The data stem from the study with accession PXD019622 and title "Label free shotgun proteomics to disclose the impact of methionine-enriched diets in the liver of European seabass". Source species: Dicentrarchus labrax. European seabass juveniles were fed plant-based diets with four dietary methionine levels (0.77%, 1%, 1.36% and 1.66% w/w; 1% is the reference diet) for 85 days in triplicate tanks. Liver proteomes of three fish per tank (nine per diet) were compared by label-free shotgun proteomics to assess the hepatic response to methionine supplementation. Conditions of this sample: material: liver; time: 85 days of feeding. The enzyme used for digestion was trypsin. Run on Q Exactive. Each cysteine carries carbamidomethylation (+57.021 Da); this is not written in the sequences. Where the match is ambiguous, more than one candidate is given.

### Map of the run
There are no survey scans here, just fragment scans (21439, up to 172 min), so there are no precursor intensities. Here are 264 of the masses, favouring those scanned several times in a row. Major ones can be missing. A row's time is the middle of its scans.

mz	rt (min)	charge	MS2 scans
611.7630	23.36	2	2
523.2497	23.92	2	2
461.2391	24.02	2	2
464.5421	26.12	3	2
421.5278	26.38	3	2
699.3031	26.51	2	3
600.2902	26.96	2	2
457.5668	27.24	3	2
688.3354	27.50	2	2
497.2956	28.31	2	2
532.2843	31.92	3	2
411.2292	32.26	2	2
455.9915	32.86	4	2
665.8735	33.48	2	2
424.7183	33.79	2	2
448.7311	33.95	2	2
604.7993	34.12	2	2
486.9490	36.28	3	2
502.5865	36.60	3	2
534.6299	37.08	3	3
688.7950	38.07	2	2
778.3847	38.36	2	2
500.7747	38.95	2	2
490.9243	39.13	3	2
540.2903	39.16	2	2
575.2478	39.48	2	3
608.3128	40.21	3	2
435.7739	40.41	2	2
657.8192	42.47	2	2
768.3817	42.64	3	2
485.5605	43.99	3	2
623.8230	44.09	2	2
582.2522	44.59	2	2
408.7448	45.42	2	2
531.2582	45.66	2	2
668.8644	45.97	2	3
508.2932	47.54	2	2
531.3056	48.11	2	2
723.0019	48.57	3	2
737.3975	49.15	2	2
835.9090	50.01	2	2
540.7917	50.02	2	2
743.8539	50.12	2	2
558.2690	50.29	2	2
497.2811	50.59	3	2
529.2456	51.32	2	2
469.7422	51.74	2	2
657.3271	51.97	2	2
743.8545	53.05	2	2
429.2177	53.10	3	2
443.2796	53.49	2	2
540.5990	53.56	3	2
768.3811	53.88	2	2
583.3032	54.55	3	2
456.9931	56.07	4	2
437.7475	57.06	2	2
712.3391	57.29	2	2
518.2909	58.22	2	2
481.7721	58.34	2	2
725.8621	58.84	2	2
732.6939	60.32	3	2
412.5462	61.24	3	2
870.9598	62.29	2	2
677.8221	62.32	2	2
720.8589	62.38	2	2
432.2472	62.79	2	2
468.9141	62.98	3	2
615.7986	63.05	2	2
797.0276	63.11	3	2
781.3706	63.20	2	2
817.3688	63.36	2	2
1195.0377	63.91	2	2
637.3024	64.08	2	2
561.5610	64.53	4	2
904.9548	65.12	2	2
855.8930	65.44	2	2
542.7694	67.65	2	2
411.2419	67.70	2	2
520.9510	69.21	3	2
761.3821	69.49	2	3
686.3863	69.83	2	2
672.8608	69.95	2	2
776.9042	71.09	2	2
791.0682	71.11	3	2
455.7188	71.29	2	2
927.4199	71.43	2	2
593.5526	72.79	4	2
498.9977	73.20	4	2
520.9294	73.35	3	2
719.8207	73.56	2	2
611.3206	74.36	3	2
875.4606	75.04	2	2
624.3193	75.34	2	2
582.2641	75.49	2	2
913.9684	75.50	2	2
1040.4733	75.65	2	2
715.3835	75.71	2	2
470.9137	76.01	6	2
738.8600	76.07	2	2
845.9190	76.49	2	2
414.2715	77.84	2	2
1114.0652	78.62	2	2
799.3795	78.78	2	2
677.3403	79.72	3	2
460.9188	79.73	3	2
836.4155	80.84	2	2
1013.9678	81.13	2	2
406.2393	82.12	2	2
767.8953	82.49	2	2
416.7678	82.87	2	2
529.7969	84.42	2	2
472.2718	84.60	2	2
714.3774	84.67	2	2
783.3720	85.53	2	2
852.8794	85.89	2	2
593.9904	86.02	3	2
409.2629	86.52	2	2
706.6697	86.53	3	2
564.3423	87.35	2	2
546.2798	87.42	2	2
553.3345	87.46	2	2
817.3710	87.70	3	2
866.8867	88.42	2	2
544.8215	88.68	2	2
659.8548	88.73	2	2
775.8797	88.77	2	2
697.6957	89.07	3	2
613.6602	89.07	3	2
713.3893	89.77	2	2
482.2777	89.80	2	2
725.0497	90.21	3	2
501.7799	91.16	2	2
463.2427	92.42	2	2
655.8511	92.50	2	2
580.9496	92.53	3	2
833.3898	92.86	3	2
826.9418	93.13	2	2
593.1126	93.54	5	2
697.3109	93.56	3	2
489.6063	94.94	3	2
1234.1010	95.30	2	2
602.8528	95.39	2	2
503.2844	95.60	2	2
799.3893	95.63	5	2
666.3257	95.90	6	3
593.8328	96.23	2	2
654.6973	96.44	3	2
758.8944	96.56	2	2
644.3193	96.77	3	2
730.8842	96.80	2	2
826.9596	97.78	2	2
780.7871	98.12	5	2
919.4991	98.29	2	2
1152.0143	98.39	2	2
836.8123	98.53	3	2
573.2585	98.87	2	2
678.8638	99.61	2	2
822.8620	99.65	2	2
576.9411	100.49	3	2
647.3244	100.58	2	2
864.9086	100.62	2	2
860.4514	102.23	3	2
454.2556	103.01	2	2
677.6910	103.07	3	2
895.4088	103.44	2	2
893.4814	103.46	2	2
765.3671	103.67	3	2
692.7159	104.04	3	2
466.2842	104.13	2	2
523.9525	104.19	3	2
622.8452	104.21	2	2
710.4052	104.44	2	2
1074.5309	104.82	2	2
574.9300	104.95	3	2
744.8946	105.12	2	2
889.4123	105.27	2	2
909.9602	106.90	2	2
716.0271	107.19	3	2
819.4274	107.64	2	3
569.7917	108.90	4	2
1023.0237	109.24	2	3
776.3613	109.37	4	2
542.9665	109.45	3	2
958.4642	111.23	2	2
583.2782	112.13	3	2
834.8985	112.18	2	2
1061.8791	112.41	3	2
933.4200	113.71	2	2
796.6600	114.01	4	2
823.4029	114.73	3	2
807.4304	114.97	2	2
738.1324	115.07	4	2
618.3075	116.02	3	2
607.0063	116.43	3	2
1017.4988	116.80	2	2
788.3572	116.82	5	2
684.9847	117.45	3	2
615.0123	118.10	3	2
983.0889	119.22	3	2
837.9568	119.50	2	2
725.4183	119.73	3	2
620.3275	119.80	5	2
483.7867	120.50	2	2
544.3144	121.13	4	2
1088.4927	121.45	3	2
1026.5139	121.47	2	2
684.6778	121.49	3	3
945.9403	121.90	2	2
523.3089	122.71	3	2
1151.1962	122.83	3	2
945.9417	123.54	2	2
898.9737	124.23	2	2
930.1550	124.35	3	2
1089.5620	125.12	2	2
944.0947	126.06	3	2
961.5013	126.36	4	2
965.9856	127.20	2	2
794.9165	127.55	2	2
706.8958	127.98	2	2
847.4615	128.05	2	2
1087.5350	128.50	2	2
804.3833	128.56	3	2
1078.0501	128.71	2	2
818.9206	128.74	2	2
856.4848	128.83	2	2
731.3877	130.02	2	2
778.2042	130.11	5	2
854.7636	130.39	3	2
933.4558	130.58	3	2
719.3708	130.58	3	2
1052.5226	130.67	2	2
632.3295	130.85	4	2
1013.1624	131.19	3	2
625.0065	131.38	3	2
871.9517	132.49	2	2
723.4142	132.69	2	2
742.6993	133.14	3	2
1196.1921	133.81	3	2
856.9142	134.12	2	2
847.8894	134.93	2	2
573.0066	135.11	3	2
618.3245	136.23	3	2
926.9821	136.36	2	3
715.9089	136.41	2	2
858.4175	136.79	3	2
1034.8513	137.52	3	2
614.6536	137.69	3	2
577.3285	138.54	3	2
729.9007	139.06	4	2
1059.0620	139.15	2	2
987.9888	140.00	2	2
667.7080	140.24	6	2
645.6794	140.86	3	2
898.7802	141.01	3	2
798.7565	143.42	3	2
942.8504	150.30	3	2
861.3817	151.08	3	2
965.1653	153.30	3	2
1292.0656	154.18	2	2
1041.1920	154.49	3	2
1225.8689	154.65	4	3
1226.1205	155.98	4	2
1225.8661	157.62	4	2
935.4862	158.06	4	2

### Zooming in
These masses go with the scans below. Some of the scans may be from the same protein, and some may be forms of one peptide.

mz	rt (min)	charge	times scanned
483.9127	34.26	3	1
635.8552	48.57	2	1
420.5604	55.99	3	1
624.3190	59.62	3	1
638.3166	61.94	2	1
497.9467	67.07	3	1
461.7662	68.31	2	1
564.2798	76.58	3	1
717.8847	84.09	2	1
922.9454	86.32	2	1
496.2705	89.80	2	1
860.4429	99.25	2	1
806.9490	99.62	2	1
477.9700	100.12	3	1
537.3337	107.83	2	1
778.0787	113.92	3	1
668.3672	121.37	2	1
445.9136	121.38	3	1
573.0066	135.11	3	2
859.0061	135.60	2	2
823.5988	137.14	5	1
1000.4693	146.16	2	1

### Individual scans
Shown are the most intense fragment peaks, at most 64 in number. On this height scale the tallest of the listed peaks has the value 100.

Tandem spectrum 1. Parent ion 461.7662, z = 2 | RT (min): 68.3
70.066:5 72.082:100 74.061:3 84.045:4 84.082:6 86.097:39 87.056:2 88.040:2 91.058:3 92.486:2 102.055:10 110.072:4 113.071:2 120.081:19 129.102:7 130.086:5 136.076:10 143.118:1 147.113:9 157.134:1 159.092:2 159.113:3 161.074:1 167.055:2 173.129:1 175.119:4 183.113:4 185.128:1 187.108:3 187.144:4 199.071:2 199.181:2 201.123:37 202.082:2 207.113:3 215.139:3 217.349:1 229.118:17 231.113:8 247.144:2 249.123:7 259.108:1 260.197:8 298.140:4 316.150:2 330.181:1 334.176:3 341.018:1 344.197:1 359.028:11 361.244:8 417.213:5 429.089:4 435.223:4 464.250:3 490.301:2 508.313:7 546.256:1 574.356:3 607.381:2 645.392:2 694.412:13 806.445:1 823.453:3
Top candidate: VESVFTLK [confident]
Annotated peaks: y1 (147.11), y2 (260.20), y3 (361.24), y4 (508.31), y5 (607.38), y6 (694.41), y7 (823.45), b2 (229.12), b3 (316.15), y1-H2O (129.10), y1-NH3 (130.09), y4-H2O (490.30), b3-H2O (298.14), a2 (201.12), internal SV-CO (159.11), internal SV (187.11), internal TL-CO (187.14), internal TL (215.14), internal FT-H2O (231.11), internal VF (247.14), internal FT (249.12), internal SVF (334.18), internal SVFT (435.22), V immonium (72.08), T immonium (74.06), E-H2O immonium (84.05), K-NH3 immonium (84.08), L/I immonium (86.10), E immonium (102.06), F immonium (120.08)

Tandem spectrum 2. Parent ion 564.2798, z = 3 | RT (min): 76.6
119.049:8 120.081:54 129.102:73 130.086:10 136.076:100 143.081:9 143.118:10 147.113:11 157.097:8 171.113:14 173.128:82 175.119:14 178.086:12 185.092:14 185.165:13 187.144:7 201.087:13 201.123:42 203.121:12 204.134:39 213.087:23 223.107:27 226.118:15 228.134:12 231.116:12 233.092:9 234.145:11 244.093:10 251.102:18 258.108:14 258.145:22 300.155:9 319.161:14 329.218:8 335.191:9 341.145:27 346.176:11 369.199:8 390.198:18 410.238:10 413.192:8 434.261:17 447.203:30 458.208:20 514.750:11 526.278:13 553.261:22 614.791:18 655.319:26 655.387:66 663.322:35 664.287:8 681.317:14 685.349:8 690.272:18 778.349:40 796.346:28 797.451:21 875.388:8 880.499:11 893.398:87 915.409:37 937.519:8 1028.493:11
Top candidate: YSLVAELHDGGICTR [confident]
Annotated peaks: y1 (175.12), y7 (778.35), y8 (915.41), y8^2+ (458.21), y11^2+ (614.79), b2 (251.10), b9^2+ (514.75), y12-H2O^2+ (655.32), b2-H2O (233.09), b3-H2O (346.18), a2 (223.11), internal GGI (228.13), internal VAE (300.16), Y immonium (136.08)
Likely co-fragmented peptide: SLGVAAEGLPDQYADGK, 3+, precursor 564.28. Ions: y1 (147.11), b2 (201.12), y2 (204.13), b3 (258.15), y3 (319.16), y4 (390.20), y5 (553.26), y6 (681.32), b8 (685.35), y7 (796.35), y8 (893.40)

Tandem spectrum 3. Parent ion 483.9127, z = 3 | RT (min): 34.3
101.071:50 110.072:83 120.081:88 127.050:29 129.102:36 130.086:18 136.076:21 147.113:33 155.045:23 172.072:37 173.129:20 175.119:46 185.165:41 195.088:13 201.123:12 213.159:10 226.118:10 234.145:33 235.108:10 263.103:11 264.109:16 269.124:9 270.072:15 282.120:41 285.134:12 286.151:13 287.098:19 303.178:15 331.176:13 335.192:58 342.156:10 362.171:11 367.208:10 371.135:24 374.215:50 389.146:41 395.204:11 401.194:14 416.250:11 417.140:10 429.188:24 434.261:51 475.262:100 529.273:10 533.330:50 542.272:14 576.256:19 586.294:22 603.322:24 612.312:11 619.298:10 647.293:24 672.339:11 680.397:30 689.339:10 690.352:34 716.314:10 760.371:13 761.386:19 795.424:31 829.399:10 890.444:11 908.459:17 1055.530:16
Top candidate: ISGHFFASQTAQR [confident]
Annotated peaks: y1 (175.12), y2 (303.18), y3 (374.22), y4 (475.26), y5 (603.32), y6 (690.35), y7 (761.39), y8 (908.46), y9 (1055.53), b2 (201.12), b4 (395.20), b5 (542.27), b6 (689.34), b7 (760.37), y2-NH3 (286.15), y5-NH3 (586.29), y6-H2O (672.34), y8-H2O (890.44), b8-H2O (829.40), a2 (173.13), a4 (367.21), internal GH (195.09), internal SGH-H2O (264.11), internal SGH (282.12), internal HF (285.13), internal GHF (342.16), internal SGHF (429.19), Q immonium (101.07), H immonium (110.07), F immonium (120.08)

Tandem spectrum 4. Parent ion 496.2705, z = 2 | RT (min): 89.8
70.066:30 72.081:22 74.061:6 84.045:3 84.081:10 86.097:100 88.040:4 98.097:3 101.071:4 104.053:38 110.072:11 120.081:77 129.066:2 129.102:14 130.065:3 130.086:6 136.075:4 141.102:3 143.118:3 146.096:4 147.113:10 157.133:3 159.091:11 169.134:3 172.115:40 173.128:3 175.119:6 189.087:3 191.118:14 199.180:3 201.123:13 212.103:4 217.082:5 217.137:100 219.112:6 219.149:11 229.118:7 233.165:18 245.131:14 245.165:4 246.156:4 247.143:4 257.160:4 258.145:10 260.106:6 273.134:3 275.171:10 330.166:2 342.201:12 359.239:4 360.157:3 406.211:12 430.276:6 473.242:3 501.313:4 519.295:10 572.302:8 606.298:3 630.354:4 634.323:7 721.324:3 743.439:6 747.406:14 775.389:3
Top candidate: MILDIMQK [confident]
Annotated peaks: y1 (147.11), y2 (275.17), y3 (406.21), y4 (519.30), y5 (634.32), y6 (747.41), b2 (245.13), b4 (473.24), y1-H2O (129.10), y1-NH3 (130.09), y2-H2O (257.16), y2-NH3 (258.15), a2 (217.14), internal LD-CO (201.12), internal LD (229.12), internal MQ (260.11), internal ILD (342.20), internal DIM (360.16), Q-NH3 immonium (84.05), K-NH3 immonium (84.08), L/I immonium (86.10), D immonium (88.04), Q immonium (101.07), M immonium (104.05)

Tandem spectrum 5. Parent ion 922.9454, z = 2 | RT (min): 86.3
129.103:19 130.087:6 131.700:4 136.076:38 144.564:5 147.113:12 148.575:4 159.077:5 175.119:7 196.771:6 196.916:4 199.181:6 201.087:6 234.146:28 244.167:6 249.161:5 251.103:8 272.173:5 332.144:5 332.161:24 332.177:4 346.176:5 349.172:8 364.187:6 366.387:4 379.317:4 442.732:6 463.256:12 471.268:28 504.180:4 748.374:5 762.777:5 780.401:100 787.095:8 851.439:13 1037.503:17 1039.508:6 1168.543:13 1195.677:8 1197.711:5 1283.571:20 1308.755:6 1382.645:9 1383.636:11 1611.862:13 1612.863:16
Top candidate: VSYIVDMDAAPPDQAPR [confident]
Annotated peaks: y1 (175.12), y2 (272.17), y4 (471.27), y7 (780.40), y8 (851.44), y10 (1037.50), y11 (1168.54), y12 (1283.57), y13 (1382.65), b4 (463.26), b3-H2O (332.16), internal SY (251.10), internal SYI-H2O (346.18), internal SYI (364.19), Y immonium (136.08)

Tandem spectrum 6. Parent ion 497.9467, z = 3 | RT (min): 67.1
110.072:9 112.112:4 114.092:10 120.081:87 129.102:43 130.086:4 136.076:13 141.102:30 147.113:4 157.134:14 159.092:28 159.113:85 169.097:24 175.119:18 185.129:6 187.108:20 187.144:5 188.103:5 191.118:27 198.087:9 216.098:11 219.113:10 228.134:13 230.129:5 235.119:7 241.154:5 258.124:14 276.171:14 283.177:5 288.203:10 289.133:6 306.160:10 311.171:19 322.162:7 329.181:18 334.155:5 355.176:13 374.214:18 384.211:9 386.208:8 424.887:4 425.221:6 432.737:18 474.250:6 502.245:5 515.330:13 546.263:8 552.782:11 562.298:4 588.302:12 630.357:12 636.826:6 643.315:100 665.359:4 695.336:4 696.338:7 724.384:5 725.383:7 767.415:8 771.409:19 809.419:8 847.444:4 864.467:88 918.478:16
Top candidate: SVINTIPHDLVQR [confident]
Annotated peaks: y1 (175.12), y4 (515.33), y5 (630.36), y6 (767.42), y6^2+ (384.21), y7 (864.47), y7^2+ (432.74), b2 (187.11), y7-NH3 (847.44), b2-H2O (169.10), a2 (159.11), internal INT-H2O (311.17), internal INT (329.18), internal PHDLV (562.30), H immonium (110.07)

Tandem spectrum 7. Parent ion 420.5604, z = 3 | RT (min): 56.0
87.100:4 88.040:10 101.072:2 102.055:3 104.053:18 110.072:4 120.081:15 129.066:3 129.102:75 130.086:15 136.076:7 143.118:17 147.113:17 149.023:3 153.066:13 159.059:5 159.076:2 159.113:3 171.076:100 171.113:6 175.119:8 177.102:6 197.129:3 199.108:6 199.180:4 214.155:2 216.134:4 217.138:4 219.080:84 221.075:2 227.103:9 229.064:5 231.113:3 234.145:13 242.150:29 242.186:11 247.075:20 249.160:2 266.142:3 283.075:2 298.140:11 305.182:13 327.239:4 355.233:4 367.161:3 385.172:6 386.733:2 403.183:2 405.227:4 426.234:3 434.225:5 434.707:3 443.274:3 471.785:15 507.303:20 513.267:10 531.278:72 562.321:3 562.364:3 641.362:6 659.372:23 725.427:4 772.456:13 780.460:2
Top candidate: DMAGLLKPEASK [confident]
Annotated peaks: y1 (147.11), y2 (234.15), y3 (305.18), y4 (434.23), y5 (531.28), y5^2+ (266.14), y6 (659.37), y7 (772.46), y7^2+ (386.73), y8^2+ (443.27), y9^2+ (471.79), y10^2+ (507.30), b2 (247.08), y1-H2O (129.10), y1-NH3 (130.09), y2-H2O (216.13), y5-H2O (513.27), y6-H2O (641.36), b2-H2O (229.06), a1 (88.04), a2 (219.08), internal AG-CO (101.07), internal AG (129.07), internal GL-CO (143.12), internal AS (159.08), internal GL (171.11), internal PE-CO (199.11), internal PE (227.10), internal AGL (242.15), internal LK (242.19), internal PEA (298.14), internal AGLL (355.23), internal PEAS (385.17), internal KPEA (426.23), E immonium (102.06), M immonium (104.05)

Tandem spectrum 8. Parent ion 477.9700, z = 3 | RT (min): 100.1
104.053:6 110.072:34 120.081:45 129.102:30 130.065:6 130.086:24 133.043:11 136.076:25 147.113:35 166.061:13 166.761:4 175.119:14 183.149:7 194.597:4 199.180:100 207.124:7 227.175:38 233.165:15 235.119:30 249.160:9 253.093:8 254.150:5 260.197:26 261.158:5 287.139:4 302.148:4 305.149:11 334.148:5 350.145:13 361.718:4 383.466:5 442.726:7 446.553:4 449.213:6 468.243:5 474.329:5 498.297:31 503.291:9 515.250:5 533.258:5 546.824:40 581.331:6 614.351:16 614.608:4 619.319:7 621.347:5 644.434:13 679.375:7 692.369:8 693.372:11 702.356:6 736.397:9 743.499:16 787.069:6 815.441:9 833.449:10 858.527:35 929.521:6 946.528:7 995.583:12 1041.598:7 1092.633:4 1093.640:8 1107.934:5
Top candidate: IIIPHDVGLTILK [confident]
Annotated peaks: y1 (147.11), y2 (260.20), y4 (474.33), y6 (644.43), y7 (743.50), y8 (858.53), y9 (995.58), y9^2+ (498.30), y10 (1092.63), y10^2+ (546.82), b2 (227.18), y1-H2O (129.10), y1-NH3 (130.09), b10-H2O (1041.60), a2 (199.18), internal PH-CO (207.12), internal PH (235.12), internal HD (253.09), internal PHD (350.15), internal PHDV (449.21), internal PHDVGL (619.32), H immonium (110.07)

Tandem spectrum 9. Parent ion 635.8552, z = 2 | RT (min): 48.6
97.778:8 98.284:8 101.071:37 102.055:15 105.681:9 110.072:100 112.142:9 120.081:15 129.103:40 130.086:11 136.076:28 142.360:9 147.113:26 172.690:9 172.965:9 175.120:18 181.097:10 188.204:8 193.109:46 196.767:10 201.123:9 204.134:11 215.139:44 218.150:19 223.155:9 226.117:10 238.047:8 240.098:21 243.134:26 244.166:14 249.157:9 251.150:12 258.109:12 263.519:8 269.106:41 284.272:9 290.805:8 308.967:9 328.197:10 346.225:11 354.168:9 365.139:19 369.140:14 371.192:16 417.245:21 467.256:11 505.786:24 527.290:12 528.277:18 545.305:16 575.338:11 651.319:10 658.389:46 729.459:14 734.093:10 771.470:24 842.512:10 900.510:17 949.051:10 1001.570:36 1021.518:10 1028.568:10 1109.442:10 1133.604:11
Top candidate: LEQELLQAQAK [confident]
Annotated peaks: y1 (147.11), y2 (218.15), y4 (417.25), y5 (545.31), y6 (658.39), y7 (771.47), y8 (900.51), y9 (1028.57), b2 (243.13), b3 (371.19), y1-H2O (129.10), y1-NH3 (130.09), y2-NH3 (201.12), y3-H2O (328.20), y5-NH3 (528.28), y9-H2O^2+ (505.79), b3-NH3 (354.17), a2 (215.14), Q immonium (101.07), E immonium (102.06)

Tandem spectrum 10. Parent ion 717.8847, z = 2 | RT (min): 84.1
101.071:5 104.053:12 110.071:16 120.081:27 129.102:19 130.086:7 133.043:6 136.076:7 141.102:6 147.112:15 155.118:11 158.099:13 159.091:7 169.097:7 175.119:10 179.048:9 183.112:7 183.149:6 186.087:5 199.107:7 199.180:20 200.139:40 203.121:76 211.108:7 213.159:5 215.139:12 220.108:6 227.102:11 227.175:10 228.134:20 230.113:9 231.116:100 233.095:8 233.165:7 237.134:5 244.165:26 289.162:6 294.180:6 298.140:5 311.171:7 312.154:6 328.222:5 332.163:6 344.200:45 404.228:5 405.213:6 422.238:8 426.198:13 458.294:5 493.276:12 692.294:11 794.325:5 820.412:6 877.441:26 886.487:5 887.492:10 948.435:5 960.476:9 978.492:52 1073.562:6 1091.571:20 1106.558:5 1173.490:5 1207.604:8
Top candidate: MVIITGTPEAQFK [confident]
Annotated peaks: y1 (147.11), y2 (294.18), y3 (422.24), y4 (493.28), y7 (820.41), y8 (877.44), y9 (978.49), y10 (1091.57), b2 (231.12), b3 (344.20), y1-H2O (129.10), y1-NH3 (130.09), y3-H2O (404.23), y3-NH3 (405.21), y9-H2O (960.48), y10-H2O (1073.56), a2 (203.12), internal TP (199.11), internal II-CO (199.18), internal VI (213.16), internal IT (215.14), internal PE (227.10), internal II (227.18), internal PEA (298.14), internal IIT (328.22), internal PEAQ (426.20), Q immonium (101.07), M immonium (104.05), F immonium (120.08)

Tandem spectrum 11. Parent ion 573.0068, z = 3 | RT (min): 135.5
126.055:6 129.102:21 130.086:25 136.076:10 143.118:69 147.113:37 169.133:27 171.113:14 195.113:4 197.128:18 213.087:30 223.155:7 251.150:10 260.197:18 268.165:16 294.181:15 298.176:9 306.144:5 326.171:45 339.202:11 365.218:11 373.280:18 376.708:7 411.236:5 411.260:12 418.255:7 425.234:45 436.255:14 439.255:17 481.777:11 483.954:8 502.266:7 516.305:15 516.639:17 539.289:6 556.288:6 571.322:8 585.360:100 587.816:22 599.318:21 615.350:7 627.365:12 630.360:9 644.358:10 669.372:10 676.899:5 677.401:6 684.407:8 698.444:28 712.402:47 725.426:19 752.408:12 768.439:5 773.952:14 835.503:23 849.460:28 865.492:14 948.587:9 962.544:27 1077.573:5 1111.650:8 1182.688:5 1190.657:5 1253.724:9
Top candidate: GLPPVAAYLHIPDIIK [confident]
Annotated peaks: y1 (147.11), y2 (260.20), y3 (373.28), y5 (585.36), y6 (698.44), y7 (835.50), y7^2+ (418.26), y8 (948.59), y9 (1111.65), y10 (1182.69), y11 (1253.72), y11^2+ (627.37), y12^2+ (676.90), y13^2+ (725.43), y13^3+ (483.95), y14^2+ (773.95), y14^3+ (516.31), b2 (171.11), b3 (268.17), b4 (365.22), b12^2+ (615.35), y1-H2O (129.10), y1-NH3 (130.09), a2 (143.12), internal PV-CO (169.13), internal PP (195.11), internal PV (197.13), internal PD (213.09), internal LH-CO (223.16), internal LH (251.15), internal PPV (294.18), internal AAY (306.14), internal IPD (326.17), internal PVAA (339.20), internal PPVAA (436.26), internal IPDI (439.26), internal PVAAY (502.27), internal PPVAAY (599.32), Y immonium (136.08), y14^3+ isotope (516.64), y12^2+ isotope (677.40)

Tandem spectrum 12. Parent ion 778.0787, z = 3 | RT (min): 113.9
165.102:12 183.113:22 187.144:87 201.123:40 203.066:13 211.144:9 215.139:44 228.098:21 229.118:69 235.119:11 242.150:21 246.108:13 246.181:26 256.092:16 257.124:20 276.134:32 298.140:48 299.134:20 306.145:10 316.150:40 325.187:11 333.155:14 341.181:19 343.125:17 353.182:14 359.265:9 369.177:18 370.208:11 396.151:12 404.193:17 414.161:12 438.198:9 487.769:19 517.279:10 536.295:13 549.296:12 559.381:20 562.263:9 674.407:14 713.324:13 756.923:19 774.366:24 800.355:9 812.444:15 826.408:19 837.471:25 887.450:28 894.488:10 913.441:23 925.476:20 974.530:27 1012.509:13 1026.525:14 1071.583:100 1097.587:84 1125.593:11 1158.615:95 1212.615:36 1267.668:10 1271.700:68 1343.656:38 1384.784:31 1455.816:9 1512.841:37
Top candidate: LDSASAFQGAIISPHYDSLLVK [confident]
Annotated peaks: y2 (246.18), y3 (359.27), y5 (559.38), y6 (674.41), y7 (837.47), y8 (974.53), y8^2+ (487.77), y9 (1071.58), y9^2+ (536.30), y10 (1158.62), y11 (1271.70), y12 (1384.78), y13 (1455.82), y14 (1512.84), y14^2+ (756.92), y16^2+ (894.49), b2 (229.12), b3 (316.15), y15-NH3^2+ (812.44), b3-H2O (298.14), b4-H2O (369.18), a2 (201.12), internal DS (203.07), internal SAS-H2O (228.10), internal PH (235.12), internal GAI (242.15), internal SAS (246.11), internal QGA (257.12), internal FQ (276.13), internal SAF (306.15), internal FQG (333.16), internal QGAI (370.21), internal AFQG (404.19), internal PHYDSL (713.32)

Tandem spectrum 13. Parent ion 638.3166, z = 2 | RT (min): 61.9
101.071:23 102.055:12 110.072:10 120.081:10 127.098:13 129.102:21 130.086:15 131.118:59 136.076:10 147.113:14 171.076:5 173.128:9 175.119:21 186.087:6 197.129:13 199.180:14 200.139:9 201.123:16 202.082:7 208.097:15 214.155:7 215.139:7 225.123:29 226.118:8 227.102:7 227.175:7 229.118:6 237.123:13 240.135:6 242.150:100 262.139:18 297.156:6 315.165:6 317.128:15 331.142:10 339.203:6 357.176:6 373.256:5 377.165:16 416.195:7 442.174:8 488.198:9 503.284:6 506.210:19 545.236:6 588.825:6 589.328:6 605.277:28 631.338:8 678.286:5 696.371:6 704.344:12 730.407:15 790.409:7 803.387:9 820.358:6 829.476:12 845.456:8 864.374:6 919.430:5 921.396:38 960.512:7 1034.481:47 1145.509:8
Top candidate: LQIGCVVEDDK [confident]
Annotated peaks: y1 (147.11), y2 (262.14), y3 (377.17), y4 (506.21), y5 (605.28), y6 (704.34), y7 (864.37), y8 (921.40), y9 (1034.48), b2 (242.15), y1-H2O (129.10), y1-NH3 (130.09), y4-H2O (488.20), y10-NH3 (1145.51), b2-NH3 (225.12), a2 (214.16), internal VE-CO (201.12), internal VE (229.12), internal GCV (317.13), internal IGC (331.14), internal GCVV (416.20), Q immonium (101.07), E immonium (102.06)

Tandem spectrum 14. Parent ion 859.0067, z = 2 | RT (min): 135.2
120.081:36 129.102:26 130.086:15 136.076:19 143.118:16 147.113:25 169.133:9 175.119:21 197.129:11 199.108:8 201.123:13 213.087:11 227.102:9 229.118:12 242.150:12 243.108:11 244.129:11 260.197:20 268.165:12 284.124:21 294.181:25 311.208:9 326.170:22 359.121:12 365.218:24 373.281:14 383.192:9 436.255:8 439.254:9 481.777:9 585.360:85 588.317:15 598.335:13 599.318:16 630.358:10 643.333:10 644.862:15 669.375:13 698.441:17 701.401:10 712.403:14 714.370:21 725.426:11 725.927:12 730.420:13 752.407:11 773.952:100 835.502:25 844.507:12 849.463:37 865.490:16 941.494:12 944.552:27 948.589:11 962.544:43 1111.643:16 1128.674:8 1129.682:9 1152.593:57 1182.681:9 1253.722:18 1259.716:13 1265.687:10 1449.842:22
The same neutral mass as scan 11, in a different charge state and at about the same time. The peaks in common include that scan's y6, y7, y8, y9, y10, y11, y13^2+ and y14^2+.
Top candidate: GLPPVAAYLHIPDIIK [confident]
Annotated peaks: y1 (147.11), y2 (260.20), y3 (373.28), y5 (585.36), y6 (698.44), y7 (835.50), y8 (948.59), y9 (1111.64), y10 (1182.68), y11 (1253.72), y13 (1449.84), y13^2+ (725.43), y14^2+ (773.95), b3 (268.17), b4 (365.22), y1-H2O (129.10), y1-NH3 (130.09), a2 (143.12), internal VAA (242.15), internal PPV (294.18), internal IPD (326.17), internal PPVAA (436.26), internal IPDI (439.25), internal PPVAAY (599.32), Y immonium (136.08), y13^2+ isotope (725.93)

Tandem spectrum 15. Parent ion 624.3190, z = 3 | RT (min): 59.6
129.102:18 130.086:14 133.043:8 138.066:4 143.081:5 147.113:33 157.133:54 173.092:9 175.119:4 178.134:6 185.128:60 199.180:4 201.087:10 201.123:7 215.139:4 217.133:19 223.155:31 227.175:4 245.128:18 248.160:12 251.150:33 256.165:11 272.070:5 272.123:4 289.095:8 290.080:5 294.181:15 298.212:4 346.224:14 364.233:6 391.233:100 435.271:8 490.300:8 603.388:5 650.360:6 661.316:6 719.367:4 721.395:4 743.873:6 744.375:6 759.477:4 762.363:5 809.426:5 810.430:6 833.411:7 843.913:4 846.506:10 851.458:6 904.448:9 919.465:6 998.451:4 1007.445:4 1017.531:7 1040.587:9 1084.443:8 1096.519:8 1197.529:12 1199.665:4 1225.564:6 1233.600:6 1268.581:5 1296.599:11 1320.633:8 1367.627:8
Top candidate: LAAECQSAGHSGVLVPFK [confident]
Annotated peaks: y1 (147.11), y2 (294.18), y3 (391.23), y4 (490.30), y5 (603.39), y7 (759.48), y8 (846.51), y10 (1040.59), y14^2+ (743.87), y16^2+ (843.91), b2 (185.13), b3 (256.17), y1-H2O (129.10), y1-NH3 (130.09), a2 (157.13), internal AA (143.08), internal AE-CO (173.09), internal AE (201.09), internal PF-CO (217.13), internal PF (245.13), internal EC-H2O (272.07), internal AAE (272.12), internal CQ (289.10), internal EC (290.08), C(cam) immonium (133.04), y14^2+ isotope (744.38)

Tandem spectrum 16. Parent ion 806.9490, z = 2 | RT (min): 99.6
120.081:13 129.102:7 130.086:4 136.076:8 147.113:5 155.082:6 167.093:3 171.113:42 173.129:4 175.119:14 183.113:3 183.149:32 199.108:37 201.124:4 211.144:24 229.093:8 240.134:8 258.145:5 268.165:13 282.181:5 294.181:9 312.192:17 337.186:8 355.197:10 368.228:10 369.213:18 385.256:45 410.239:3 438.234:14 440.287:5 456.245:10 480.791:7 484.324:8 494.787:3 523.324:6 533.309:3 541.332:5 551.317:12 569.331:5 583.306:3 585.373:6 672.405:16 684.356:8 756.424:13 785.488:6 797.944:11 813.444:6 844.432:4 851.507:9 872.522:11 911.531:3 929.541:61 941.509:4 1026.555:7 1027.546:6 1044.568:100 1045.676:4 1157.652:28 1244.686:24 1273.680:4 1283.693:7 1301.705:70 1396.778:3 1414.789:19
Top candidate: unidentified

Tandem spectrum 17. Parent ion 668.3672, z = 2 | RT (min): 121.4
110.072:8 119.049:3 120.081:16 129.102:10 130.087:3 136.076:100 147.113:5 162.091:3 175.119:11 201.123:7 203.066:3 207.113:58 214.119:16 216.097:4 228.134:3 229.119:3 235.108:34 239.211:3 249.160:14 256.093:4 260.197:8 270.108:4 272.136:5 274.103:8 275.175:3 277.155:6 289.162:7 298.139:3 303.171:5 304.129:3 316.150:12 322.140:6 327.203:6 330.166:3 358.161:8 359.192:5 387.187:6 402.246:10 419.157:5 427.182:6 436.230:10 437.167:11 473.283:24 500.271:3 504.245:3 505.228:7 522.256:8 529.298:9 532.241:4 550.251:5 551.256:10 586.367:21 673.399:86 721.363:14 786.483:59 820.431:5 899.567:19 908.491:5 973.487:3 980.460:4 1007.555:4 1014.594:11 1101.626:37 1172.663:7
Top candidate: YASDLLSLALNR [confident]
Annotated peaks: y1 (175.12), y2 (289.16), y3 (402.25), y4 (473.28), y5 (586.37), y6 (673.40), y7 (786.48), y8 (899.57), y9 (1014.59), y10 (1101.63), y11 (1172.66), b2 (235.11), b3 (322.14), b4 (437.17), b5 (550.25), y2-NH3 (272.14), b3-H2O (304.13), b4-H2O (419.16), b5-H2O (532.24), a2 (207.11), a5 (522.26), internal LS (201.12), internal SD (203.07), internal LN (228.13), internal DL (229.12), internal ASD-H2O (256.09), internal ASD (274.10), internal SDL-H2O (298.14), internal SDL (316.15), internal ASDL (387.19), Y immonium (136.08)

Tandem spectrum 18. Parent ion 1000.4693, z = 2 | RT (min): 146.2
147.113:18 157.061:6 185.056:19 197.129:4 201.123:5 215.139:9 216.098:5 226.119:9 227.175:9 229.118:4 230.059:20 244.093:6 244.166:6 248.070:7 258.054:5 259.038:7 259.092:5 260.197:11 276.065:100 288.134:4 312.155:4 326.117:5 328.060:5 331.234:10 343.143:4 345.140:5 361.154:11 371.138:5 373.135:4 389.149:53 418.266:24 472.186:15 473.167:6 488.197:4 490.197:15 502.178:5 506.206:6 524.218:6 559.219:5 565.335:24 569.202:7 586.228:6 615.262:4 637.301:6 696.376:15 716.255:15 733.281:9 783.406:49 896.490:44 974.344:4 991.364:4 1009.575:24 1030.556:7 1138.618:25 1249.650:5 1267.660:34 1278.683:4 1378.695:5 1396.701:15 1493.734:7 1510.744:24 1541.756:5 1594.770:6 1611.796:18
Top candidate: CDLTNEEEILSMFSAIK [confident]
Annotated peaks: y1 (147.11), y2 (260.20), y3 (331.23), y4 (418.27), y5 (565.34), y6 (696.38), y7 (783.41), y8 (896.49), y9 (1009.58), y10 (1138.62), y11 (1267.66), y12 (1396.70), y13 (1510.74), y14 (1611.80), b2 (276.07), b3 (389.15), b4 (490.20), b6 (733.28), b8 (991.36), y11-H2O (1249.65), y12-H2O (1378.70), y14-NH3 (1594.77), b2-H2O (258.05), b3-H2O (371.14), b4-H2O (472.19), b5-H2O (586.23), b6-NH3 (716.26), b8-NH3 (974.34), a2 (248.07), a3 (361.15), internal LT-H2O (197.13), internal LS (201.12), internal LT (215.14), internal TN (216.10), internal IL (227.18), internal DL (229.12), internal NE (244.09), internal EE (259.09), internal TNE (345.14), internal NEE (373.14), internal NEEE (502.18)

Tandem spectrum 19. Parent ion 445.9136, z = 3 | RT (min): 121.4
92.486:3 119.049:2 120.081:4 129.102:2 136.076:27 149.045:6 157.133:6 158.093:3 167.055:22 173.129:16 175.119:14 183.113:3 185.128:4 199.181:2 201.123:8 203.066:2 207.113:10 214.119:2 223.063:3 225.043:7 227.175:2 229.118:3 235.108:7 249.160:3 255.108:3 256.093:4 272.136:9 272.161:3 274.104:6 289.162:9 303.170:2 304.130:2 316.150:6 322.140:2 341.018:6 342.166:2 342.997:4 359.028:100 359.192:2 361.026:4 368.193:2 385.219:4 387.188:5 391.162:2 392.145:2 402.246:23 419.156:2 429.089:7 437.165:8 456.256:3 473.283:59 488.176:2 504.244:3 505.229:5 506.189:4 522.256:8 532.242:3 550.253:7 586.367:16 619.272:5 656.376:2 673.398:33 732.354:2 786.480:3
The same neutral mass as scan 17, in a different charge state and at about the same time. Recurring here: that scan's b5, y1, y2, y3, y4, y5, y6 and y7.
Top candidate: YASDLLSLALNR [confident]
Annotated peaks: y1 (175.12), y2 (289.16), y3 (402.25), y4 (473.28), y5 (586.37), y6 (673.40), y7 (786.48), b2 (235.11), b3 (322.14), b4 (437.17), b5 (550.25), y1-NH3 (158.09), y2-NH3 (272.14), y3-NH3 (385.22), y4-NH3 (456.26), y6-NH3 (656.38), b3-H2O (304.13), b4-H2O (419.16), b5-H2O (532.24), b7-H2O (732.35), a2 (207.11), a5 (522.26), internal LA-CO (157.13), internal LS-CO (173.13), internal LS-H2O (183.11), internal LA (185.13), internal LL-CO (199.18), internal LS (201.12), internal SD (203.07), internal LL (227.18), internal DL (229.12), internal ASD-H2O (256.09), internal SLA (272.16), internal ASD (274.10), internal SDL (316.15), internal ASDL (387.19), Y immonium (136.08)

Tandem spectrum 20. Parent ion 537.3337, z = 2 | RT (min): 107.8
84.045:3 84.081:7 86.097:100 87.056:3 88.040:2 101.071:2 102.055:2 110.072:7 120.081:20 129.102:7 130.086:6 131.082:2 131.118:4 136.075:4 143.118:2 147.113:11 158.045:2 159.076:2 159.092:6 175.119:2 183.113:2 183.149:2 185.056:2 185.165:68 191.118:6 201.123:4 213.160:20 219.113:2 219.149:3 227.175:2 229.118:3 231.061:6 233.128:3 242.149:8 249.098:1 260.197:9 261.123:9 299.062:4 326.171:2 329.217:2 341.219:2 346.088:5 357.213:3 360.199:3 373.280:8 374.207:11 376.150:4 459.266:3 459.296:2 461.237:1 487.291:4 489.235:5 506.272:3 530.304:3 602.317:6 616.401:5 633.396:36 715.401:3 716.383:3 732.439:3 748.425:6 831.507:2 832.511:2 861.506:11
Top candidate: unassigned

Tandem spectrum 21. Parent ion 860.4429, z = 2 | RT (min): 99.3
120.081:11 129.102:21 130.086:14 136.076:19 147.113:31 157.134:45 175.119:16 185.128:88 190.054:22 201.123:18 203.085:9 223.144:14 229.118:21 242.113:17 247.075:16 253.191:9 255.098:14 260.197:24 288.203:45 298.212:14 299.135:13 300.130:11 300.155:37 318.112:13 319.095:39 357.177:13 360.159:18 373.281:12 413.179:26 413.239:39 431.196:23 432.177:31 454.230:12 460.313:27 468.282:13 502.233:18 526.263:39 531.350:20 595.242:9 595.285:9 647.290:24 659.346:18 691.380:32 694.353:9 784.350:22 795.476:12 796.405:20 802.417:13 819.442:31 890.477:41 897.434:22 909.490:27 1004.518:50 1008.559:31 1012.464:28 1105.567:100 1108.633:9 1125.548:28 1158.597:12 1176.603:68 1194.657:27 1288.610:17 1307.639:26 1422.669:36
Top candidate: LALDMATNAQCASLLK [confident]
Annotated peaks: y1 (147.11), y2 (260.20), y3 (373.28), y4 (460.31), y5 (531.35), y6 (691.38), y7 (819.44), y8 (890.48), y9 (1004.52), y10 (1105.57), y11 (1176.60), y12 (1307.64), y13 (1422.67), b2 (185.13), b3 (298.21), b4 (413.24), y1-H2O (129.10), y1-NH3 (130.09), y7-NH3 (802.42), y11-H2O (1158.60), a2 (157.13), internal SL (201.12), internal MA (203.09), internal LD (229.12), internal DM (247.08), internal ALD (300.16), internal DMA (318.11), internal LDM (360.16), internal ALDM (431.20)

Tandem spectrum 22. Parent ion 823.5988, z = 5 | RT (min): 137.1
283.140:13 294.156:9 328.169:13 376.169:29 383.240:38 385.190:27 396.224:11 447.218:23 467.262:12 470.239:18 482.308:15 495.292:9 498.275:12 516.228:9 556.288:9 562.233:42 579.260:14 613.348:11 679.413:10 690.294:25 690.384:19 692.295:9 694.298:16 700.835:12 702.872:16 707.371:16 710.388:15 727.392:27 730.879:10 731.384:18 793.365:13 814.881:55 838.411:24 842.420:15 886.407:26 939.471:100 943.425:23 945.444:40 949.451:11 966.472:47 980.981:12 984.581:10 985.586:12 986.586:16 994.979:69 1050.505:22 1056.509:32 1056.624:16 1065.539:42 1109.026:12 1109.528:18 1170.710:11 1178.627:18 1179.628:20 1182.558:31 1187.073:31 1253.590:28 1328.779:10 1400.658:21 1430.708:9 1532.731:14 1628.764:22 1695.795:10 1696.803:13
Top candidate: none found
Seems to contain ions of: LAGPQLVQMFIGDGAK, 2+, precursor 822.94. Ions: y5 (447.22), b5 (467.26), b7 (679.41), y7 (707.37), y8 (838.41), y9 (966.47), y10 (1065.54), y11 (1178.63)

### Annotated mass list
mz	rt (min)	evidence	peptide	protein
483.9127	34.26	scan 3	ISGHFFASQTAQR	igf2bp2a
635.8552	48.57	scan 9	LEQELLQAQAK	Translocated promoter region a, nuclear basket protein (A0A8P4GGC1)
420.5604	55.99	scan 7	DMAGLLKPEASK	Pyruvate carboxylase (A0A8C4HME9)
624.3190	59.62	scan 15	LAAECQSAGHSGVLVPFK	Dehydrogenase/reductase SDR family member 11 (A0A8C4IE19)
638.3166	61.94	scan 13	LQIGCVVEDDK	farsb
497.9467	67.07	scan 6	SVINTIPHDLVQR	tmlhe
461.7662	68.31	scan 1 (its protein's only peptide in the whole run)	VESVFTLK	Collagen type VI alpha 6 chain (A0A8P4G331) (rests on one peptide)
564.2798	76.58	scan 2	YSLVAELHDGGICTR	apmap
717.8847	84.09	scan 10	MVIITGTPEAQFK	igf2bp2a
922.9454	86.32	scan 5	VSYIVDMDAAPPDQAPR	igf2bp2a
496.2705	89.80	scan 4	MILDIMQK	igf2bp2a
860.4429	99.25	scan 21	LALDMATNAQCASLLK	ostf1
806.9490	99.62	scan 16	unknown	-
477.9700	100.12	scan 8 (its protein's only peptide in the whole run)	IIIPHDVGLTILK	hspa12b (rests on one peptide)
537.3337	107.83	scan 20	unknown	-
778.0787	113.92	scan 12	LDSASAFQGAIISPHYDSLLVK	Pyruvate carboxylase (A0A8C4HME9)
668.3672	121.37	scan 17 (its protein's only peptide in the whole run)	YASDLLSLALNR	3-keto-steroid reductase/17-beta-hydroxysteroid dehydrogenase 7 (A0A8P4GNB8) (rests on one peptide)
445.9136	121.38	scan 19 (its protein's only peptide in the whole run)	YASDLLSLALNR	3-keto-steroid reductase/17-beta-hydroxysteroid dehydrogenase 7 (A0A8P4GNB8) (rests on one peptide)
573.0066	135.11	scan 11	GLPPVAAYLHIPDIIK	Pyruvate carboxylase (A0A8C4HME9)
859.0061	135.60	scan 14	GLPPVAAYLHIPDIIK	Pyruvate carboxylase (A0A8C4HME9)
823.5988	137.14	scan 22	unknown	-
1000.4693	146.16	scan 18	CDLTNEEEILSMFSAIK	Dehydrogenase/reductase SDR family member 11 (A0A8C4IE19)

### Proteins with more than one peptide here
- Scans 3, 4, 5 and 10: 4 peptides of Insulin-like growth factor 2 mRNA binding protein 2a (igf2bp2a, A0A8C4HY24). These scans cover residues 151-167, 262-269, 485-497 and 571-583 of its 611 residues.
- Scans 7, 11, 12 and 14: 3 peptides of Pyruvate carboxylase (LOC127379184, A0A8C4HME9). These scans cover residues 107-122, 425-446 and 760-771 of its 1197 residues.
- Scans 15 and 18: 2 peptides of Dehydrogenase/reductase SDR family member 11 (LOC127362485, A0A8C4IE19). These scans cover residues 46-80 of its 255 residues.